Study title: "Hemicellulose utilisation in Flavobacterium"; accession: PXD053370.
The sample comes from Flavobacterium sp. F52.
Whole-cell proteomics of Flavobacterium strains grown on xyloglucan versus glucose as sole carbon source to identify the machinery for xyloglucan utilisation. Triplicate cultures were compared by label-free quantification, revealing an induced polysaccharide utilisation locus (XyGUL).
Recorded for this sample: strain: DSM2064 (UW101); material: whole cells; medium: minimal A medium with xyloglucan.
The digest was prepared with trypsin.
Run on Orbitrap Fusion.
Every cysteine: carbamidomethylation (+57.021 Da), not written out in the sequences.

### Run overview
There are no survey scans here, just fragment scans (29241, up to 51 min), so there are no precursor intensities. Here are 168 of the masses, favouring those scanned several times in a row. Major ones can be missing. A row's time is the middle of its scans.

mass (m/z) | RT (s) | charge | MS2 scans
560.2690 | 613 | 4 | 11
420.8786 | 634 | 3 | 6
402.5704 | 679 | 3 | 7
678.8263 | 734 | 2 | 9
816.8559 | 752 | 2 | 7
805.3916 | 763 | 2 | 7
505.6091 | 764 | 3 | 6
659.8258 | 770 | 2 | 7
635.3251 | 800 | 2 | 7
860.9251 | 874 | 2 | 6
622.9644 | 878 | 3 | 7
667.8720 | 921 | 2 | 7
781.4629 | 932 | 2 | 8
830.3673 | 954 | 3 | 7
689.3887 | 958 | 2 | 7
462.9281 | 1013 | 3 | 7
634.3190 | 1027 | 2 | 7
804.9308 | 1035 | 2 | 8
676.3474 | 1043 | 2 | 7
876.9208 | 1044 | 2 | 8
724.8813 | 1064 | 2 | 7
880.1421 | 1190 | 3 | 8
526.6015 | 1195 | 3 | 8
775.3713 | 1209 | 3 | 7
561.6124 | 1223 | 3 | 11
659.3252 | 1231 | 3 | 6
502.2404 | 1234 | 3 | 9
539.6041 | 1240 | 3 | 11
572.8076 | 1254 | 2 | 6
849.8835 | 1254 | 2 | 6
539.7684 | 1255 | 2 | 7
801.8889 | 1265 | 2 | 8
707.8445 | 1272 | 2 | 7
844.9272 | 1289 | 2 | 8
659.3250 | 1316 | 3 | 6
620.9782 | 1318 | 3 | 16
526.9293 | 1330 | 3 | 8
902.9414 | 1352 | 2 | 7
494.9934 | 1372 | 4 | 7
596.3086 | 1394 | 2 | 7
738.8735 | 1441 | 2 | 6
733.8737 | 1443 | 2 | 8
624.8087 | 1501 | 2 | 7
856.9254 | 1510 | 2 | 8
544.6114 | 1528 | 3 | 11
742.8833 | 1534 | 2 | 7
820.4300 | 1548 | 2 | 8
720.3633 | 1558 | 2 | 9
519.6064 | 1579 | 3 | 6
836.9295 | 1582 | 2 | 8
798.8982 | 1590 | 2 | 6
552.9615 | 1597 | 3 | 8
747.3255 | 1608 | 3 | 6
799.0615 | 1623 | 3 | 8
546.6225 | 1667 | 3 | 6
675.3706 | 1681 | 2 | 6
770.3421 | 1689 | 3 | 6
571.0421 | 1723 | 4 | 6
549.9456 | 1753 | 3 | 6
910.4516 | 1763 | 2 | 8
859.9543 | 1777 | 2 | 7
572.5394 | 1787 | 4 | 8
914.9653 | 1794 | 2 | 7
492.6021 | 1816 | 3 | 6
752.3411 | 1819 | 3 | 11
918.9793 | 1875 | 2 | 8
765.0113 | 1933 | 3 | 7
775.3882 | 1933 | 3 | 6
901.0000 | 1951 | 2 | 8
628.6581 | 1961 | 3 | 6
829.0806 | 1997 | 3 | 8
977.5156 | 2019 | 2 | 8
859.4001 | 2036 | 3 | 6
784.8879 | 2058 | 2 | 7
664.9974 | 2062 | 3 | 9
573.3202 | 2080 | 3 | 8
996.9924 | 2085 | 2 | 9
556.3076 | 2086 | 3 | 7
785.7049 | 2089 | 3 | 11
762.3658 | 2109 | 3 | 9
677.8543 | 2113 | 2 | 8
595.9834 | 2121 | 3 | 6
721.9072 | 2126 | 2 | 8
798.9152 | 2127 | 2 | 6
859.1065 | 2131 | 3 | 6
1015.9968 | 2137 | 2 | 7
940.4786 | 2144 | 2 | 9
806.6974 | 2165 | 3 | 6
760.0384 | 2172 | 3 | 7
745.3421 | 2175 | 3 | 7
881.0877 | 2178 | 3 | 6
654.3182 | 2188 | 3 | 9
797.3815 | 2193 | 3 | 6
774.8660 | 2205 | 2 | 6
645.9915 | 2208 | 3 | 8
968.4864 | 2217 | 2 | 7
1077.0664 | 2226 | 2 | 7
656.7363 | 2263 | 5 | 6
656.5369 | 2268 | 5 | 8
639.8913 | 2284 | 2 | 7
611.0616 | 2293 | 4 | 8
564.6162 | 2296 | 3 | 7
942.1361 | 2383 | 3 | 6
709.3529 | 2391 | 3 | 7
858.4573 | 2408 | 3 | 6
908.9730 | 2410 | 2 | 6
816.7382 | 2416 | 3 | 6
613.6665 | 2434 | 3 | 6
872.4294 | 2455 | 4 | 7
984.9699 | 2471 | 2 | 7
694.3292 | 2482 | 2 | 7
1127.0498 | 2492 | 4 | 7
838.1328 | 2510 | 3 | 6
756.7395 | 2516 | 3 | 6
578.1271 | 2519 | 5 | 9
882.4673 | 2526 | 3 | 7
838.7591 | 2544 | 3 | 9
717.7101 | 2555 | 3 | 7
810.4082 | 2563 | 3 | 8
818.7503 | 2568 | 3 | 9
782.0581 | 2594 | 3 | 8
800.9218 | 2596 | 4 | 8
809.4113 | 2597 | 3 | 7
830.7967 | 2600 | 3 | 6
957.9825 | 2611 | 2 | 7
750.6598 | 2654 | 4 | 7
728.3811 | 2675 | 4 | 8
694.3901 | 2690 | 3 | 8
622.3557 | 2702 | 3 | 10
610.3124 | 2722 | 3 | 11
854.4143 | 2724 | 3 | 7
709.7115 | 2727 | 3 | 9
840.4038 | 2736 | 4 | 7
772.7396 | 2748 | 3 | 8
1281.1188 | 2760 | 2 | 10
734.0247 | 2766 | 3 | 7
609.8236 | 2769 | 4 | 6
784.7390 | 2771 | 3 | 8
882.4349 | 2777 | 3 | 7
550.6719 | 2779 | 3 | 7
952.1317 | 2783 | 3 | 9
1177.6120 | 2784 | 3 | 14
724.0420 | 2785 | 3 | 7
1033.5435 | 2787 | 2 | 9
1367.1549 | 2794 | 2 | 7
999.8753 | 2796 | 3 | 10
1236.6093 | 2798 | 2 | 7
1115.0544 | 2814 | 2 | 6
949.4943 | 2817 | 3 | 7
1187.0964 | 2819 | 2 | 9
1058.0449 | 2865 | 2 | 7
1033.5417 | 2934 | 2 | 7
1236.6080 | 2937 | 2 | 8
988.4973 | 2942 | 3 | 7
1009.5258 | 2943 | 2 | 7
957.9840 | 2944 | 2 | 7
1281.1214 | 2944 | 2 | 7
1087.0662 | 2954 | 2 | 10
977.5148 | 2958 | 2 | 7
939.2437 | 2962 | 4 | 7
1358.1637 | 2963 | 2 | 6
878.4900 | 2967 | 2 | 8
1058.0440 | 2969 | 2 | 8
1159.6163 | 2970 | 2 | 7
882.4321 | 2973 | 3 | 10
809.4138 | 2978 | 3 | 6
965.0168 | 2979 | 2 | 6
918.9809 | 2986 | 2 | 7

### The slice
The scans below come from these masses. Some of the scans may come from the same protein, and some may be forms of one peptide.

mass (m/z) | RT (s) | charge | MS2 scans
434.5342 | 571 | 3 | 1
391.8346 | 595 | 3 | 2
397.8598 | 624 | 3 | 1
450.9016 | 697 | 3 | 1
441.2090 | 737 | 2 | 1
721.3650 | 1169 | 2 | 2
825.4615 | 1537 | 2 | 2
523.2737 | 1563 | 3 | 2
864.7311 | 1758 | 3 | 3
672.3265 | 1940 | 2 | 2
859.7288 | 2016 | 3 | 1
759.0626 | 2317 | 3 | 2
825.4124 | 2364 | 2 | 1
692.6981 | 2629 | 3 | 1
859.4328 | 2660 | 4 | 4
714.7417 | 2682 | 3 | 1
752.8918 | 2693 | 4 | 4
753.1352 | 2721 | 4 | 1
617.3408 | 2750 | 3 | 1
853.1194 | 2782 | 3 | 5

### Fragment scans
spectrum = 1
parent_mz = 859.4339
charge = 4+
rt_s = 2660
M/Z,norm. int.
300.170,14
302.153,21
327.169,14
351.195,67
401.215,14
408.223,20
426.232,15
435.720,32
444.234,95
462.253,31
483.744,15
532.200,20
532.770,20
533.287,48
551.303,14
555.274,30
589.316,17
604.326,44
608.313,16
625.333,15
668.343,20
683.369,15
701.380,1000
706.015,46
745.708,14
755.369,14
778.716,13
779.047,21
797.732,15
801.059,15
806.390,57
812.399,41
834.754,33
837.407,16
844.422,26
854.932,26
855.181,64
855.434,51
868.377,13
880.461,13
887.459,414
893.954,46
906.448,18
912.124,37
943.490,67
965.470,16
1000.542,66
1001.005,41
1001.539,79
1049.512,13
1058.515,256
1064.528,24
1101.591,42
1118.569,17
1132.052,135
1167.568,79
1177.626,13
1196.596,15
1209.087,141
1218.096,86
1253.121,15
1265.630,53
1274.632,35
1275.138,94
Assignment: TQALGHLEDVIASSGHGLVDDFATLWPAASVEK (firm, 99%)
Peak identities: 462.253 y4, 533.287 y5 +A, 604.326 y6 +A, 701.380 y7 +P, 351.195 y7++, 887.459 y8 +W, 444.234 y8++, 1000.542 y9 +L, 1101.591 y10 +T, 551.303 y10++, 608.313 b6, 965.470 b9 +LED, 1064.528 b10 +V, 532.770 b10++, 1177.626 b11 +I, 589.316 b11++, 668.343 b13++ +AS, 837.407 b17++, 893.954 b18++ +L, 943.490 b19++ +V, 1001.005 b20++ +D, 1058.515 b21++ +D, 706.015 b21+++, 1132.052 b22++ +F, 1167.568 b23++ +A, 778.716 b23+++, 1218.096 b24++ +T, 812.399 b24+++, 1274.632 b25++ +L, 912.124 b26+++ +W, 683.369 y7-H2O, 435.720 y8-NH3++, 1049.512 b21-H2O++, 1209.087 b24-H2O++, 1265.630 b25-H2O++, 854.932 p-H2O++++, 855.181 p-NH3++++, 300.170 int LW, 401.215 int TLW, 426.232 int PAASV, 555.274 int PAASVE, 779.047 b23+++ iso1, 855.434 p-NH3++++ iso1, 1001.539 y9 iso1, 1275.138 b25++ iso1

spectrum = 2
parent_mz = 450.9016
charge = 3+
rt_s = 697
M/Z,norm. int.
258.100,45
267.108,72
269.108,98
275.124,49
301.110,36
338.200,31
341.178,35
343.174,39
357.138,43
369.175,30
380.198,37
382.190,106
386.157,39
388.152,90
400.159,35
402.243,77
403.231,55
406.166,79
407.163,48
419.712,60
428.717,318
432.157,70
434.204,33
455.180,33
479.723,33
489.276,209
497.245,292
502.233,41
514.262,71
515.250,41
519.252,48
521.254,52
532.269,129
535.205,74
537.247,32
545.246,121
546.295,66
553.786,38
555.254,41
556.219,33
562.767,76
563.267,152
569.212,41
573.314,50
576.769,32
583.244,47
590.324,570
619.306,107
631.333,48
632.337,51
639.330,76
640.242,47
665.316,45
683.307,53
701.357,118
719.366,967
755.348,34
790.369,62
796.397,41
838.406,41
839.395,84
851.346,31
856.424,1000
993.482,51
Assignment: LIMHHETSGAVR (firm, 99%)
Peak identities: 402.243 y4, 489.276 y5 +S, 590.324 y6 +T, 719.366 y7 +E, 856.424 y8 +H, 428.717 y8++, 993.482 y9 +H, 497.245 y9++, 562.767 y10++ +M, 619.306 y11++ +I, 632.337 b5, 701.357 y7-H2O, 839.395 y8-NH3, 419.712 y8-H2O++, 267.108 int HE, 269.108 int MH, 275.124 int HH, 382.190 int IMH, 406.166 int MHH, 519.252 int IMHH, 535.205 int MHHE

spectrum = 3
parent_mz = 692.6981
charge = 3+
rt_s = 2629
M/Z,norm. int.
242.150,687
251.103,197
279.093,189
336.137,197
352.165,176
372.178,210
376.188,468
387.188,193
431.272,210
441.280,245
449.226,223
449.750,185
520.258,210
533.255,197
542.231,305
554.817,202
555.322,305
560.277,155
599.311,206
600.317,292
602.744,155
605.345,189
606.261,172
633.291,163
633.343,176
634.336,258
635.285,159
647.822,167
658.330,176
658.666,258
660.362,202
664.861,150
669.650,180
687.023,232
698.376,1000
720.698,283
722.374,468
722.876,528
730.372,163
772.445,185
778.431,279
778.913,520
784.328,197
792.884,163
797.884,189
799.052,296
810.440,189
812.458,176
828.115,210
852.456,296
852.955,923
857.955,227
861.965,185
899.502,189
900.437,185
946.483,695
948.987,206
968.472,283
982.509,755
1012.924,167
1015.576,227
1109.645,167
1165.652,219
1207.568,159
Assignment: LAGMFIDYGPLSIVVDHTK (firm, 99%)
Peak identities: 599.311 y5, 698.376 y6 +V, 449.750 y8++ +SI, 554.817 y10++ +PL, 1165.652 y11 +G, 664.861 y12++ +Y, 722.374 y13++ +D, 778.913 y14++ +I, 852.456 y15++ +F, 946.483 y17++ +GM, 242.150 b3 +LAG, 520.258 b5 +MF, 633.343 b6 +I, 968.472 b9 +DYG, 730.372 b7-H2O, 605.345 a6, 687.023 p-NH3+++, 336.137 int GMF, 722.876 y13++ iso1

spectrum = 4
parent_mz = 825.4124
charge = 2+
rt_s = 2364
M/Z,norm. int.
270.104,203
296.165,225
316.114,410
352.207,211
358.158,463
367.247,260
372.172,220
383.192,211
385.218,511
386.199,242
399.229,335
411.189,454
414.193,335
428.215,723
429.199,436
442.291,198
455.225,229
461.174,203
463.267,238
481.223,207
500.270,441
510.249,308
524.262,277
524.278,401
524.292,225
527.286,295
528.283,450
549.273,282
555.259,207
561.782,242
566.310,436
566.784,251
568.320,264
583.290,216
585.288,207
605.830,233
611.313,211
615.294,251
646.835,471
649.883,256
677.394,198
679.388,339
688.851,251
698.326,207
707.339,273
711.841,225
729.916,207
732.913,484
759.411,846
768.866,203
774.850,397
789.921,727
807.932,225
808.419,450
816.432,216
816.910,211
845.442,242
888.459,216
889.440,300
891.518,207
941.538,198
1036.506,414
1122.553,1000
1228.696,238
Assignment: LN[Deamidated]EAVSFENFLHTK (good, 90%)
Protein: oxoglutarate dehydrogenase (succinyl-transferring) (NU08_0831, A0A444W2E9, Flavobacterium anhuiense)
Peak identities: 385.218 y3 +HTK, 759.411 y6 +NFL, 888.459 y7 +E, 1122.553 y9 +SF, 561.782 y9++, 611.313 y10++ +V, 646.835 y11++ +A, 768.866 y13++ +N[Deamidated]E, 358.158 b3 +LN[Deamidated]E, 429.199 b4 +A, 615.294 b6 +VS, 411.189 b4-H2O, 510.249 b5-H2O, 816.910 p-NH3++, 316.114 int N[Deamidated]EA

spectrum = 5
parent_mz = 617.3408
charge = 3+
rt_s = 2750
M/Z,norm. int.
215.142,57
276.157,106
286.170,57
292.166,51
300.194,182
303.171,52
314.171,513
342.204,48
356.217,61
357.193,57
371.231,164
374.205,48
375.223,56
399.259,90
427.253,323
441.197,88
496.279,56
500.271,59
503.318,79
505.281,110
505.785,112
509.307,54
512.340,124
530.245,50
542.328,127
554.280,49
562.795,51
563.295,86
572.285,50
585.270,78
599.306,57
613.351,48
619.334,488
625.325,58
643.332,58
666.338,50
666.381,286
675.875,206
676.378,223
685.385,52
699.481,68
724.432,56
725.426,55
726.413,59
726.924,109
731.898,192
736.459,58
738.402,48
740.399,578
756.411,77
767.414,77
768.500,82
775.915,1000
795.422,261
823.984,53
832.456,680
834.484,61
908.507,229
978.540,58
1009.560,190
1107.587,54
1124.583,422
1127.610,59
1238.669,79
Assignment: SVIAEIIDTLEYKVEK (tentative, 50%) or SVLAEIIDTLEYKVEK (tentative, 50%)
Leucine and isoleucine cannot be told apart here.
Protein: Mis12-Mtw1 protein family (BB050_02384, A0A1G5JGD4, Flavobacterium anhuiense)
Peak identities, taking the likeliest candidate: 276.157 y2 +EK, 375.223 y3 +V, 503.318 y4 +K, 666.381 y5 +Y, 795.422 y6 +E, 908.507 y7 +L, 1009.560 y8 +T, 505.281 y8++, 1124.583 y9 +D, 562.795 y9++, 619.334 y10++ +I, 675.875 y11++ +I, 740.399 y12++ +E, 775.915 y13++ +A, 832.456 y14++ +I, 300.194 b3 +SVI, 371.231 b4 +A, 500.271 b5 +E, 613.351 b6 +I, 738.402 b13++, 496.279 y8-H2O++, 554.280 y9-NH3++, 767.414 y13-NH3++, 292.166 int YK, 314.171 int IAE, 342.204 int IID, 356.217 int EII, 427.253 int IAEI, 505.785 y8++ iso1, 676.378 y11++ iso1

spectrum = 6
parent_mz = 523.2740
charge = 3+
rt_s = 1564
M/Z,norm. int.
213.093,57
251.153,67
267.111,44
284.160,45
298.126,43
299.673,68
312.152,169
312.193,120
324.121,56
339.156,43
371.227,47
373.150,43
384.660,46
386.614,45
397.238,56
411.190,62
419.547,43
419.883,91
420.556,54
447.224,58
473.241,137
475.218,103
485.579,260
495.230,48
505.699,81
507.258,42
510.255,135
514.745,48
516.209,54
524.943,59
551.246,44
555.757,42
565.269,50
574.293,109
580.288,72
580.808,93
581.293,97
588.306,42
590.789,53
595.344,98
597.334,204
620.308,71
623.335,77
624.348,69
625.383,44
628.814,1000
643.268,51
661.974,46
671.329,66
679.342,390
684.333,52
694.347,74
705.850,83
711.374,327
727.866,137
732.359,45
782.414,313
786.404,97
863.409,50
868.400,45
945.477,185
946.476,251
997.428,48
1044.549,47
Assignment: LPTPDVYANAHELK (firm, 99%)
Peak identities: 597.334 y5, 711.374 y6 +N, 782.414 y7 +A, 945.477 y8 +Y, 473.241 y8++, 1044.549 y9 +V, 580.288 y10++ +D, 628.814 y11++ +P, 419.547 y11+++, 679.342 y12++ +T, 727.866 y13++ +P, 485.579 y13+++, 312.193 b3 +LPT, 623.335 b6 +PDV, 786.404 b7 +Y, 371.227 y3-H2O, 694.347 y6-NH3, 620.308 y11-NH3++, 581.293 b11-H2O++, 595.344 a6, 312.152 int PDV, 475.218 int PDVY, 510.255 int PTPDV

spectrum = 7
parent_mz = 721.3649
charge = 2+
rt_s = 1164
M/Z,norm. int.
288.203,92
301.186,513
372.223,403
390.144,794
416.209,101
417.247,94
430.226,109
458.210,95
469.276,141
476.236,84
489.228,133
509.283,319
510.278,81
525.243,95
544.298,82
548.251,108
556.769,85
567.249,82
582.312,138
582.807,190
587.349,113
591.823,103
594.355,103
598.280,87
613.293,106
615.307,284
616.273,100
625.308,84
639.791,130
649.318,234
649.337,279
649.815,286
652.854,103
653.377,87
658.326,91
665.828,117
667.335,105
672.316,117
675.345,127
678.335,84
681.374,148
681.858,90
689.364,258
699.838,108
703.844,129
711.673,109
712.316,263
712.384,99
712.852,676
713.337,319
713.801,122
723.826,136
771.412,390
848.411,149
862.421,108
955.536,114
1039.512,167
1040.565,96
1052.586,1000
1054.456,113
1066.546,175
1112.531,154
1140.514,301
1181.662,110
Assignment: M[Oxidation]NQPLAYVHPGAK (good, 90%)
Protein: Acyl-[acyl-carrier-protein]--UDP-N-acetylglucosamine O-acyltransferase (lpxA_2, A0A1G5FWJ7, Flavobacterium anhuiense)
Peak identities: 372.223 y4, 509.283 y5 +H, 771.412 y7 +YV, 955.536 y9 +LA, 1052.586 y10 +P, 390.144 b3 +M[Oxidation]NQ, 582.312 y11-NH3++, 689.364 p-CH4SO++, 712.852 p-NH3++, 681.374 int PLAYVH

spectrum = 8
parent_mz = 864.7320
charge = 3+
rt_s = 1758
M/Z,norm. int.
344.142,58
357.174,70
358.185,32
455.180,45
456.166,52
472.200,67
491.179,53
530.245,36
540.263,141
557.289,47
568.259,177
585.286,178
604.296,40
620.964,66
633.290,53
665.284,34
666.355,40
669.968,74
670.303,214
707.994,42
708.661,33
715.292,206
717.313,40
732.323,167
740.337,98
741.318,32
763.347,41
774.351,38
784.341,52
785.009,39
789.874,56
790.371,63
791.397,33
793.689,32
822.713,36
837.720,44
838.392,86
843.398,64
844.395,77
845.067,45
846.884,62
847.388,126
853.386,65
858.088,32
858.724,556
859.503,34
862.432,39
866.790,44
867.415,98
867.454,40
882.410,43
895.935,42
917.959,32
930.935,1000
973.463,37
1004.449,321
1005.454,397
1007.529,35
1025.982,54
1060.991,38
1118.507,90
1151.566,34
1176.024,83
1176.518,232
Assignment: QLDDIM[Oxidation]PANVNTEMSNHYNITR (firm, 99%)
Protein: Alanine dehydrogenase (SAMN02927916_3103, A0ABY0LWC5, Flavobacterium anhuiense)
Peak identities: 666.355 y5, 568.259 y9++, 740.337 y12++ +NTE, 789.874 y13++ +V, 846.884 y14++ +N, 882.410 y15++ +A, 930.935 y16++ +P, 1004.449 y17++ +M[Oxidation], 1060.991 y18++ +I, 1118.507 y19++ +D, 1176.024 y20++ +D, 357.174 b3 +QLD, 472.200 b4 +D, 585.286 b5 +I, 732.323 b6 +M[Oxidation], 455.180 b4-NH3, 715.292 b6-NH3, 557.289 a5, 843.398 p-CH4SO+++, 858.724 p-H2O+++, 344.142 int LDD, 491.179 int DDIM[Oxidation], 790.371 y13++ iso1, 847.388 y14++ iso1

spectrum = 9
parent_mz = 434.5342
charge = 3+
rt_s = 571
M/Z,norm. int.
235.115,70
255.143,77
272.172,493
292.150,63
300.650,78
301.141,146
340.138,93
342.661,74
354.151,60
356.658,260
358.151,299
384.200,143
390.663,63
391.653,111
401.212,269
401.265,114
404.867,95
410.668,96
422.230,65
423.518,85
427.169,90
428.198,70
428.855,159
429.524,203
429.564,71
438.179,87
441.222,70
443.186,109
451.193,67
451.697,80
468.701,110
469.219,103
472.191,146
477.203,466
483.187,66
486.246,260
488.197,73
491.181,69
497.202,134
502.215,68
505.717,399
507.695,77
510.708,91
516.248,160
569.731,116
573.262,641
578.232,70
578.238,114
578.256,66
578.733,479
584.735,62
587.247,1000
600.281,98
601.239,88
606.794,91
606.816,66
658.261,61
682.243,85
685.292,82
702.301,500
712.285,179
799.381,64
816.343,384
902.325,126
Assignment: KYGHNEGDEPR (firm, 99%)
Protein: oxoglutarate dehydrogenase (succinyl-transferring) (NU08_0831, A0A444W2E9, Flavobacterium anhuiense)
Peak identities: 272.172 y2 +PR, 401.212 y3 +E, 516.248 y4 +D, 573.262 y5 +G, 702.301 y6 +E, 816.343 y7 +N, 477.203 y8++ +H, 505.717 y9++ +G, 587.247 y10++ +Y, 486.246 b4, 600.281 b5 +N, 300.650 b5++, 451.193 b8++ +EGD, 255.143 y2-NH3, 685.292 y6-NH3, 468.701 y8-NH3++, 497.202 y9-NH3++, 578.238 y10-H2O++, 578.733 y10-NH3++, 469.219 b4-NH3, 235.115 b4-NH3++, 356.658 b6-NH3++, 428.855 p-NH3+++, 358.151 int YGH, 472.191 int YGHN

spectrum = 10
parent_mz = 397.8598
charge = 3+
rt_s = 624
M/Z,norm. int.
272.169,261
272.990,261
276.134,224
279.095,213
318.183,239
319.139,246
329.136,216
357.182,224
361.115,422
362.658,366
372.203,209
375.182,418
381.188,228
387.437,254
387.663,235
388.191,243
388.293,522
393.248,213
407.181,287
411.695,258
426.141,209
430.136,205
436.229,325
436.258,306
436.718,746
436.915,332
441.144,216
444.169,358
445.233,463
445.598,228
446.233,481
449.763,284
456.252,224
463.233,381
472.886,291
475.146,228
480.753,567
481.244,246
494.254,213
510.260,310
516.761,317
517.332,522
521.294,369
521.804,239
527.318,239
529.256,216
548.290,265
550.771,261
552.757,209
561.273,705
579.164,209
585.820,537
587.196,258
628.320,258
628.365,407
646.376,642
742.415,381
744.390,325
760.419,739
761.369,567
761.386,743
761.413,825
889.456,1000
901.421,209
Assignment: ACAENEELKK (firm, 99%)
Protein: Alanine dehydrogenase (SAMN02927916_3103, A0ABY0LWC5, Flavobacterium anhuiense)
Peak identities: 388.293 y3 +LKK, 517.332 y4 +E, 646.376 y5 +E, 760.419 y6 +N, 889.456 y7 +E, 445.233 y7++, 480.753 y8++ +A, 628.365 y5-H2O, 742.415 y6-H2O, 372.203 y6-NH3++, 436.229 y7-H2O++, 436.718 y7-NH3++, 361.115 int CAE, 444.169 int AENE

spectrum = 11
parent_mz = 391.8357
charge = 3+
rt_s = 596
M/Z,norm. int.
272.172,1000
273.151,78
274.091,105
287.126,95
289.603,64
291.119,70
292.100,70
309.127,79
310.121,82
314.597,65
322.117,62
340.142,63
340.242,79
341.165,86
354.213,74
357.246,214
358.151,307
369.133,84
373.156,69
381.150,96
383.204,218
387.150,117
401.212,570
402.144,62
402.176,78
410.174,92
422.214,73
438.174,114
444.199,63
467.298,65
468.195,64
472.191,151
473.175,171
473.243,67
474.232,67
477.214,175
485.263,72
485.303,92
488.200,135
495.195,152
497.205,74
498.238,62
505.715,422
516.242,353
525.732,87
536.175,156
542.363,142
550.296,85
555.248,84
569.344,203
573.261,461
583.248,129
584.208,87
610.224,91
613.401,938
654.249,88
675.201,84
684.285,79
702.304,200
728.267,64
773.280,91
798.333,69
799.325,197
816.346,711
Against scan 9, this peptide measures about 128.10 Da lighter. Recurring here: that scan's y2, y3, y4, y5, y6, y7, y8++ and y9++. Moved by the same mass, divided by the ion's charge: that scan's b4 to 358.151 (b3 here), b5 to 472.191 (b4 here), b8++ to 387.150 (b7++ here).
Assignment: YGHNEGDEPR (firm, 99%)
Protein: oxoglutarate dehydrogenase (succinyl-transferring) (NU08_0831, A0A444W2E9, Flavobacterium anhuiense)
Peak identities: 272.172 y2 +PR, 401.212 y3 +E, 516.242 y4 +D, 573.261 y5 +G, 702.304 y6 +E, 816.346 y7 +N, 477.214 y8++ +H, 505.715 y9++ +G, 358.151 b3 +YGH, 472.191 b4 +N, 773.280 b7 +EGD, 387.150 b7++, 383.204 y3-H2O, 498.238 y4-H2O, 555.248 y5-H2O, 684.285 y6-H2O, 798.333 y7-H2O, 799.325 y7-NH3, 468.195 y8-H2O++, 497.205 y9-NH3++, 340.142 b3-H2O, 584.208 b5-NH3, 444.199 a4, 381.150 int HNE, 438.174 int GHNE

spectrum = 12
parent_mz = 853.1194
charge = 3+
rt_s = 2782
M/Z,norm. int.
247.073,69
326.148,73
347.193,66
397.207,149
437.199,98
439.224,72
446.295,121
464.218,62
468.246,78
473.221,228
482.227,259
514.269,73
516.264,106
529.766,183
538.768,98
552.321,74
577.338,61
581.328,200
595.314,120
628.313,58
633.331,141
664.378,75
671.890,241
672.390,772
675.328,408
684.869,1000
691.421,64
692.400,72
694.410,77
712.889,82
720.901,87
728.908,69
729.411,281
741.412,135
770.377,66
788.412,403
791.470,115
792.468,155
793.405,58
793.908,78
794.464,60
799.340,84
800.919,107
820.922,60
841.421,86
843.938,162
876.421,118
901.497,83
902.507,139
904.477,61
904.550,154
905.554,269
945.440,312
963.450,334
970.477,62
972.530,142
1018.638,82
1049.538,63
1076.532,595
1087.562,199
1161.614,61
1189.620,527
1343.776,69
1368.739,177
Assignment: RFSLEGGESIIPALDALIEQAAEK (good, 90%)
Protein: oxoglutarate dehydrogenase (succinyl-transferring) (NU08_0831, A0A444W2E9, Flavobacterium anhuiense)
Peak identities: 347.193 y3 +AEK, 675.328 y6 +EQA, 788.412 y7 +I, 901.497 y8 +L, 972.530 y9 +A, 1087.562 y10 +D, 1368.739 y13 +PAL, 684.869 y13++, 741.412 y14++ +I, 633.331 b5, 876.421 b8 +GGE, 963.450 b9 +S, 482.227 b9++, 1076.532 b10 +I, 538.768 b10++, 1189.620 b11 +I, 595.314 b11++, 793.405 b15++, 945.440 b9-H2O, 473.221 b9-H2O++, 529.766 b10-H2O++, 397.207 int PALD, 468.246 int PALDA, 581.328 int PALDAL, 793.908 b15++ iso1
Further peaks fit a co-eluting peptide: DMNPNNIITLMSVLK (2+, m/z 851.95): 247.073 b2, 446.295 y4, 577.338 y5, 791.470 y7, 799.340 b7, 904.550 y8

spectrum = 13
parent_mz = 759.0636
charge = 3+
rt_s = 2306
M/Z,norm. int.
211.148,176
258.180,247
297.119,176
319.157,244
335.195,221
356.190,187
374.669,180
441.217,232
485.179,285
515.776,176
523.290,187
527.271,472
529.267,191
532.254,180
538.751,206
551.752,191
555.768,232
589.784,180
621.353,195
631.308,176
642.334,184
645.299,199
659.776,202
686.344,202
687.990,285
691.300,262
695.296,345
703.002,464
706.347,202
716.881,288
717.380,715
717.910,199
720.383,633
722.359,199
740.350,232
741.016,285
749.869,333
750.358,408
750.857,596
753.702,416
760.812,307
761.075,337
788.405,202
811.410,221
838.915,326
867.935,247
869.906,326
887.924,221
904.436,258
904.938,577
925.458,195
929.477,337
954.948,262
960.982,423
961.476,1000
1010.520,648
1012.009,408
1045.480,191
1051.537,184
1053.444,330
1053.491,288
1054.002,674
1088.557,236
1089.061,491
Assignment: VGVVLMEDGLKDDLASQGISTK (good, 90%)
Peak identities: 335.195 y3 +STK, 720.383 y7, 716.881 y14++, 838.915 y16++ +ED, 904.436 y17++ +M, 960.982 y18++ +L, 1010.520 y19++ +V, 1088.557 y21++ +GV, 686.344 b13++, 1051.537 y20-NH3++, 1089.061 y21++ iso1

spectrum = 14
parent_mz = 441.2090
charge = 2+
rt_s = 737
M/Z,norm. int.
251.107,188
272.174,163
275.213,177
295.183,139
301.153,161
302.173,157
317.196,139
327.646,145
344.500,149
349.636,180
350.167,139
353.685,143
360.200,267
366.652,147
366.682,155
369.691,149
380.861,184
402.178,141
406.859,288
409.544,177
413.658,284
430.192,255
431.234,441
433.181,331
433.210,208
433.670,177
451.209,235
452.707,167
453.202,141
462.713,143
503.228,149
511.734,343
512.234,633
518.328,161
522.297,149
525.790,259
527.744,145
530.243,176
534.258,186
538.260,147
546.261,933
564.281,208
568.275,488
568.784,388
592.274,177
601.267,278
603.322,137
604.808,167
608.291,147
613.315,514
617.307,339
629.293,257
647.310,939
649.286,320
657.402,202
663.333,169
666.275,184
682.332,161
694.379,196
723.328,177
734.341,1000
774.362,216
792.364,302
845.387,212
Assignment: FSTDAANR (firm, 99%)
Peak identities: 360.200 y3 +ANR, 431.234 y4 +A, 546.261 y5 +D, 647.310 y6 +T, 734.341 y7 +S, 629.293 y6-H2O

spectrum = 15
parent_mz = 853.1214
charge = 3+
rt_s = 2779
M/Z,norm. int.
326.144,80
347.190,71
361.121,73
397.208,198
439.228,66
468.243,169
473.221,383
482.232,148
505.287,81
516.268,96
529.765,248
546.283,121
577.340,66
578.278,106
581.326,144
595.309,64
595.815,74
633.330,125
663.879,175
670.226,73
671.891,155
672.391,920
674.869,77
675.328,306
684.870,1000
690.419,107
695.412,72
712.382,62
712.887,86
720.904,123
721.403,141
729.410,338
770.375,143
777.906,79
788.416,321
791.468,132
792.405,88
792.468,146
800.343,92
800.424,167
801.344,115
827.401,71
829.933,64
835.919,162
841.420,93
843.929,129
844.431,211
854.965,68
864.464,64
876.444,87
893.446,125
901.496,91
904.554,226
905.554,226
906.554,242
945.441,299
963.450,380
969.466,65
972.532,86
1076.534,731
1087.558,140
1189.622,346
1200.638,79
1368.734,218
The same precursor as scan 12 and at about the same time. Shared peaks include scan 12's y3, y6, y7, y8, y9, y10, y13 and y13++.
Assignment: RFSLEGGESIIPALDALIEQAAEK (firm, 99%)
Protein: oxoglutarate dehydrogenase (succinyl-transferring) (NU08_0831, A0A444W2E9, Flavobacterium anhuiense)
Peak identities: 347.190 y3 +AEK, 546.283 y5 +QA, 675.328 y6 +E, 788.416 y7 +I, 901.496 y8 +L, 972.532 y9 +A, 1087.558 y10 +D, 1200.638 y11 +L, 1368.734 y13 +PA, 684.870 y13++, 633.330 b5, 963.450 b9, 482.232 b9++, 1076.534 b10 +I, 1189.622 b11 +I, 595.309 b11++, 945.441 b9-H2O, 473.221 b9-H2O++, 529.765 b10-H2O++, 397.208 int PALD, 468.243 int PALDA, 581.326 int PALDAL, 595.815 b11++ iso1
Further peaks fit a co-eluting peptide: DMNPNNIITLMSVLK (2+, m/z 851.95): 577.340 y5, 690.419 y6, 791.468 y7, 904.554 y8

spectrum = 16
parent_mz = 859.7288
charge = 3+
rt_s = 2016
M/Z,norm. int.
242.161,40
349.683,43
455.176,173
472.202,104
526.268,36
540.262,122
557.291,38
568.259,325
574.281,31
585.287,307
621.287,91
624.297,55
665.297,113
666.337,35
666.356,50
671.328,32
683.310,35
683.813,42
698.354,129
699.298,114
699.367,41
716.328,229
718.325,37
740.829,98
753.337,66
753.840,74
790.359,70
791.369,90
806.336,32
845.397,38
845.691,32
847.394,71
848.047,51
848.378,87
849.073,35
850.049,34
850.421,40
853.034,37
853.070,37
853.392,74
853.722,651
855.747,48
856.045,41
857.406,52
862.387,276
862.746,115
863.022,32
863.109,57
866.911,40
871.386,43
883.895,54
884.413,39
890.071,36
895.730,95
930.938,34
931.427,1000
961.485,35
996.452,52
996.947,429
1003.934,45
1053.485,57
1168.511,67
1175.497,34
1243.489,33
Relative to scan 8, the neutral mass is about 15.01 Da lighter. The peaks in common include scan 8's b4, b5 and y5. Shifted by that mass, divided by the ion's charge: scan 8's y17++ to 996.947, y18++ to 1053.485, y20++ to 1168.511.
Assignment: QLDDIMPANVNTEMSN[Deamidated]HYNITR (tentative, 60%) or QLDDIMPANVN[Deamidated]TEMSNHYNITR (speculative, 20%) or another sequence or form (speculative, 20%)
Localization is not certain.
Protein: Alanine dehydrogenase (SAMN02927916_3103, A0ABY0LWC5, Flavobacterium anhuiense), if the peptide is right
Peak identities, taking the likeliest candidate: 666.356 y5, 683.813 y11++, 740.829 y12++ +N, 790.359 y13++ +V, 847.394 y14++ +N, 931.427 y16++ +PA, 996.947 y17++ +M, 1053.485 y18++ +I, 1168.511 y20++ +DD, 472.202 b4, 585.287 b5 +I, 716.328 b6 +M, 884.413 b8 +PA, 455.176 b4-NH3, 568.259 b5-NH3, 699.298 b6-NH3, 557.291 a5, 853.722 p-H2O+++

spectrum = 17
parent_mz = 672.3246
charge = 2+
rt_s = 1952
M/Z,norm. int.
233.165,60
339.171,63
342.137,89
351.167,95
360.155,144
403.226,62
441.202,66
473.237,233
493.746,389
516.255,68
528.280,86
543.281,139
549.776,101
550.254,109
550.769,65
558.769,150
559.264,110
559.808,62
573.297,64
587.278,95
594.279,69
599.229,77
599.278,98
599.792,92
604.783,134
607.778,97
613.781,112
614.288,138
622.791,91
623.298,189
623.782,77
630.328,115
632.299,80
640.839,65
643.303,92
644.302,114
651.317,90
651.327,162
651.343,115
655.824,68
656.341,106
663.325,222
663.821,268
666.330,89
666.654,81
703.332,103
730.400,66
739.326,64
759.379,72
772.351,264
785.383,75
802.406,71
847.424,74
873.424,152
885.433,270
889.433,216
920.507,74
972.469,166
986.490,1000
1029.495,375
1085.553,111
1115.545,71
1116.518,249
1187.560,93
Assignment: VGASGSLEDYFAK (firm, 99%)
Peak identities: 528.280 y4, 643.303 y5 +D, 772.351 y6 +E, 885.433 y7 +L, 972.469 y8 +S, 1029.495 y9 +G, 1116.518 y10 +S, 558.769 y10++, 1187.560 y11 +A, 594.279 y11++, 622.791 y12++ +G, 550.254 y10-NH3++, 613.781 y12-H2O++, 614.288 y12-NH3++, 441.202 b6-H2O, 663.325 p-H2O++, 663.821 p-NH3++

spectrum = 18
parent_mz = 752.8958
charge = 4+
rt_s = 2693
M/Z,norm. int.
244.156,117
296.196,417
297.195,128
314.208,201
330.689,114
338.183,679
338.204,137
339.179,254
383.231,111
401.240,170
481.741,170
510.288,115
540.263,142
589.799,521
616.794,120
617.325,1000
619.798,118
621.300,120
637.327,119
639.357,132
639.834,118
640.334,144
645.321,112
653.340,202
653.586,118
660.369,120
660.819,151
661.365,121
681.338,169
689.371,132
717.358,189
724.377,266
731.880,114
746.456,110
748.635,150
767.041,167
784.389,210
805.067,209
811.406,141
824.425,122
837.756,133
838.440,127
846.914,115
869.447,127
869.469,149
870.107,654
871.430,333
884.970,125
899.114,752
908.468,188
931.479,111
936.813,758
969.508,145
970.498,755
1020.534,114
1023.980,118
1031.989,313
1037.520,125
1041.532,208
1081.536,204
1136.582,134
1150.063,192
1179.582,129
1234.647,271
Assignment: VTLSPVLHVNADDAEAVVHAVSFALDYR (good, 90%)
Protein: oxoglutarate dehydrogenase (succinyl-transferring) (NU08_0831, A0A444W2E9, Flavobacterium anhuiense)
Peak identities: 338.183 y2 +YR, 637.327 y5 +ALD, 784.389 y6 +F, 871.430 y7 +S, 970.498 y8 +V, 1041.532 y9 +A, 589.799 y10++ +H, 724.377 y13++ +AVV, 824.425 y15++ +AE, 1031.989 y19++, 1081.536 y20++ +V, 1150.063 y21++ +H, 767.041 y21+++, 837.756 y23+++ +VL, 870.107 y24+++ +P, 899.114 y25+++ +S, 936.813 y26+++ +L, 314.208 b3 +VTL, 401.240 b4 +S, 296.196 b3-H2O, 383.231 b4-H2O, 748.635 p-NH3++++

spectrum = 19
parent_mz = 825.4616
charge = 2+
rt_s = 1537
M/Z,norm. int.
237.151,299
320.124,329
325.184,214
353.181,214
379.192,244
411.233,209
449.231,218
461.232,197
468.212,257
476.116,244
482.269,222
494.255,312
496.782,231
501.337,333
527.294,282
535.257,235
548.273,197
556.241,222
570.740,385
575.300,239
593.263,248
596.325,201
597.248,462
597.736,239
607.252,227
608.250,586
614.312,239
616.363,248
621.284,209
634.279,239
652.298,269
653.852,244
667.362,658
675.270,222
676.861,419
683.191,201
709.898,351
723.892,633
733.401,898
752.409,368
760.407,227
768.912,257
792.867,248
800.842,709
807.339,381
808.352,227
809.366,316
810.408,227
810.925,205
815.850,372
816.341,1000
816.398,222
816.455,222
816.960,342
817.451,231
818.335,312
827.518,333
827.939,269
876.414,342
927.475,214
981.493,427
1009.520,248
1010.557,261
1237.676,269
Assignment: IALDQVEKHDIAIGK (firm, 99%)
Protein: Patatin (NU08_4142, A0A444VTC8, Flavobacterium anhuiense)
Peak identities: 501.337 y5, 616.363 y6 +D, 1010.557 y9 +EKH, 1237.676 y11 +QV, 676.861 y12++ +D, 733.401 y13++ +L, 768.912 y14++ +A, 575.300 b10++, 667.362 b12++ +IA, 723.892 b13++ +I, 752.409 b14++ +G, 496.782 y9-H2O++, 760.407 y14-NH3++, 816.455 p-H2O++, 816.960 p-NH3++

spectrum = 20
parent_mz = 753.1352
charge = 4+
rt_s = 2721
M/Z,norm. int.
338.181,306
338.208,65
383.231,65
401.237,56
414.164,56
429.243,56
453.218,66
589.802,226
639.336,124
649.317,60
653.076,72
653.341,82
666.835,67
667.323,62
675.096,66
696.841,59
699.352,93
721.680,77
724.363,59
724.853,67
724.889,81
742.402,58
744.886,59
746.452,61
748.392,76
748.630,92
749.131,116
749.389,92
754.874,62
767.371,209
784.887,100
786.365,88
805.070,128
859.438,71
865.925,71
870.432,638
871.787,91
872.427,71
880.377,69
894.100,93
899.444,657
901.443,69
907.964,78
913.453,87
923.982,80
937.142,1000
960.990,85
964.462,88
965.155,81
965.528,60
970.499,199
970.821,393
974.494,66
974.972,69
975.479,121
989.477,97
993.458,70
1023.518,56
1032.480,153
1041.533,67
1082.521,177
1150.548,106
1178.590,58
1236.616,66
Against scan 18, the neutral mass is about 0.96 Da heavier. Recurring here: scan 18's b4, y2, y8, y9 and y10++. Shifted by that mass, divided by the ion's charge: scan 18's y19++ to 1032.480, y21++ to 1150.548, y21+++ to 767.371, y24+++ to 870.432, y25+++ to 899.444.
Assignment: VTLSPVLHVN[Deamidated]ADDAEAVVHAVSFALDYR (good, 90%)
Protein: oxoglutarate dehydrogenase (succinyl-transferring) (NU08_0831, A0A444W2E9, Flavobacterium anhuiense)
Peak identities: 338.181 y2 +YR, 970.499 y8, 1041.533 y9 +A, 1178.590 y10 +H, 589.802 y10++, 639.336 y11++ +V, 974.972 y18++, 1032.480 y19++ +N[Deamidated], 721.680 y20+++ +V, 1150.548 y21++ +H, 767.371 y21+++, 805.070 y22+++ +L, 870.432 y24+++ +PV, 899.444 y25+++ +S, 937.142 y26+++ +L, 970.821 y27+++ +T, 401.237 b4, 1023.518 y9-H2O, 383.231 b4-H2O, 907.964 b18-NH3++, 748.630 p-H2O++++, 975.479 y18++ iso1

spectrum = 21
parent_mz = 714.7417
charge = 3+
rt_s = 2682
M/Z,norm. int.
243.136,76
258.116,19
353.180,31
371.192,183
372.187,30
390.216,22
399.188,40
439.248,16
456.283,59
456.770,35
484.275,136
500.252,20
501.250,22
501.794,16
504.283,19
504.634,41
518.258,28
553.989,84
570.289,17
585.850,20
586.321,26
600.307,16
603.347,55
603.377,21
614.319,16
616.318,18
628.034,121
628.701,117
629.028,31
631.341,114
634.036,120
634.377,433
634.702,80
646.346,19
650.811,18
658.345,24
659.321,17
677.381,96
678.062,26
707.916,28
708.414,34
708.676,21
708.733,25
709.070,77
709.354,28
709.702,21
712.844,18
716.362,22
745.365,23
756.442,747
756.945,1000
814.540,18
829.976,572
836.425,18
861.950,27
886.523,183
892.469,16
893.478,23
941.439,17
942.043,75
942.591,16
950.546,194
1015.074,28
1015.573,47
Assignment: IEQLFPFPVEQIKEIIAK (firm, 99%)
Protein: oxoglutarate dehydrogenase (succinyl-transferring) (NU08_0831, A0A444W2E9, Flavobacterium anhuiense)
Peak identities: 814.540 y7, 942.591 y8 +Q, 585.850 y10++ +VE, 634.377 y11++ +P, 707.916 y12++ +F, 756.442 y13++ +P, 829.976 y14++ +F, 886.523 y15++ +L, 950.546 y16++ +Q, 634.036 y16+++, 1015.074 y17++ +E, 243.136 b2 +IE, 371.192 b3 +Q, 484.275 b4 +L, 631.341 b5 +F, 942.043 y16-NH3++, 353.180 b3-H2O, 614.319 b5-NH3, 456.283 a4, 603.347 a5, 708.733 p-H2O+++, 709.070 p-NH3+++, 518.258 int EQLF, 570.289 int PFPVE, 708.414 y12++ iso1, 756.945 y13++ iso1, 1015.573 y17++ iso1

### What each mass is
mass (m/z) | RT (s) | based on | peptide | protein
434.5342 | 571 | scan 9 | KYGHNEGDEPR | oxoglutarate dehydrogenase (succinyl-transferring) (A0A444W2E9)
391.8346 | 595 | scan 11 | YGHNEGDEPR | oxoglutarate dehydrogenase (succinyl-transferring) (A0A444W2E9)
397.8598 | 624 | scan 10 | ACAENEELKK | Alanine dehydrogenase (A0ABY0LWC5)
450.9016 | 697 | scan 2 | LIMHHETSGAVR | -
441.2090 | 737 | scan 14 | FSTDAANR | -
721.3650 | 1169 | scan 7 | M[Oxidation]NQPLAYVHPGAK | Acyl-[acyl-carrier-protein]--UDP-N-acetylglucosamine O-acyltransferase (A0A1G5FWJ7)
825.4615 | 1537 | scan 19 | IALDQVEKHDIAIGK | Patatin (A0A444VTC8)
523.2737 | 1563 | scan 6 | LPTPDVYANAHELK | -
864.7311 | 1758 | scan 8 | QLDDIM[Oxidation]PANVNTEMSNHYNITR | Alanine dehydrogenase (A0ABY0LWC5)
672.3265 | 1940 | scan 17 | VGASGSLEDYFAK | -
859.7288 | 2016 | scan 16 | QLDDIMPANVNTEMSN[Deamidated]HYNITR (uncertain) | Alanine dehydrogenase (A0ABY0LWC5), if the peptide is right
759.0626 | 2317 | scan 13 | VGVVLMEDGLKDDLASQGISTK | -
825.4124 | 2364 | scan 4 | LN[Deamidated]EAVSFENFLHTK | oxoglutarate dehydrogenase (succinyl-transferring) (A0A444W2E9)
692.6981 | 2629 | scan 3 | LAGMFIDYGPLSIVVDHTK | -
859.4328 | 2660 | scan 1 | TQALGHLEDVIASSGHGLVDDFATLWPAASVEK | -
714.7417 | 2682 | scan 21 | IEQLFPFPVEQIKEIIAK | oxoglutarate dehydrogenase (succinyl-transferring) (A0A444W2E9)
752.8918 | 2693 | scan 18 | VTLSPVLHVNADDAEAVVHAVSFALDYR | oxoglutarate dehydrogenase (succinyl-transferring) (A0A444W2E9)
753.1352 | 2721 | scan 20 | VTLSPVLHVN[Deamidated]ADDAEAVVHAVSFALDYR | oxoglutarate dehydrogenase (succinyl-transferring) (A0A444W2E9)
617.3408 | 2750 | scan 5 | SVIAEIIDTLEYKVEK (I or L uncertain) | Mis12-Mtw1 protein family (A0A1G5JGD4)
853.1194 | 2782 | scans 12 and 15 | RFSLEGGESIIPALDALIEQAAEK | oxoglutarate dehydrogenase (succinyl-transferring) (A0A444W2E9)

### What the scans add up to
- Scans 4, 9, 11, 12, 15, 18, 20 and 21: 6 peptides of oxoglutarate dehydrogenase (succinyl-transferring) (NU08_0831, A0A444W2E9, Flavobacterium anhuiense). These scans cover residues 195-208, 214-237, 403-430, 446-456 and 839-856 of its 925 residues.
- Scans 8 and 10: 2 peptides of Alanine dehydrogenase (SAMN02927916_3103, A0ABY0LWC5, Flavobacterium anhuiense). These scans cover residues 206-227 and 332-341 of its 372 residues. Scan 16 may belong here too.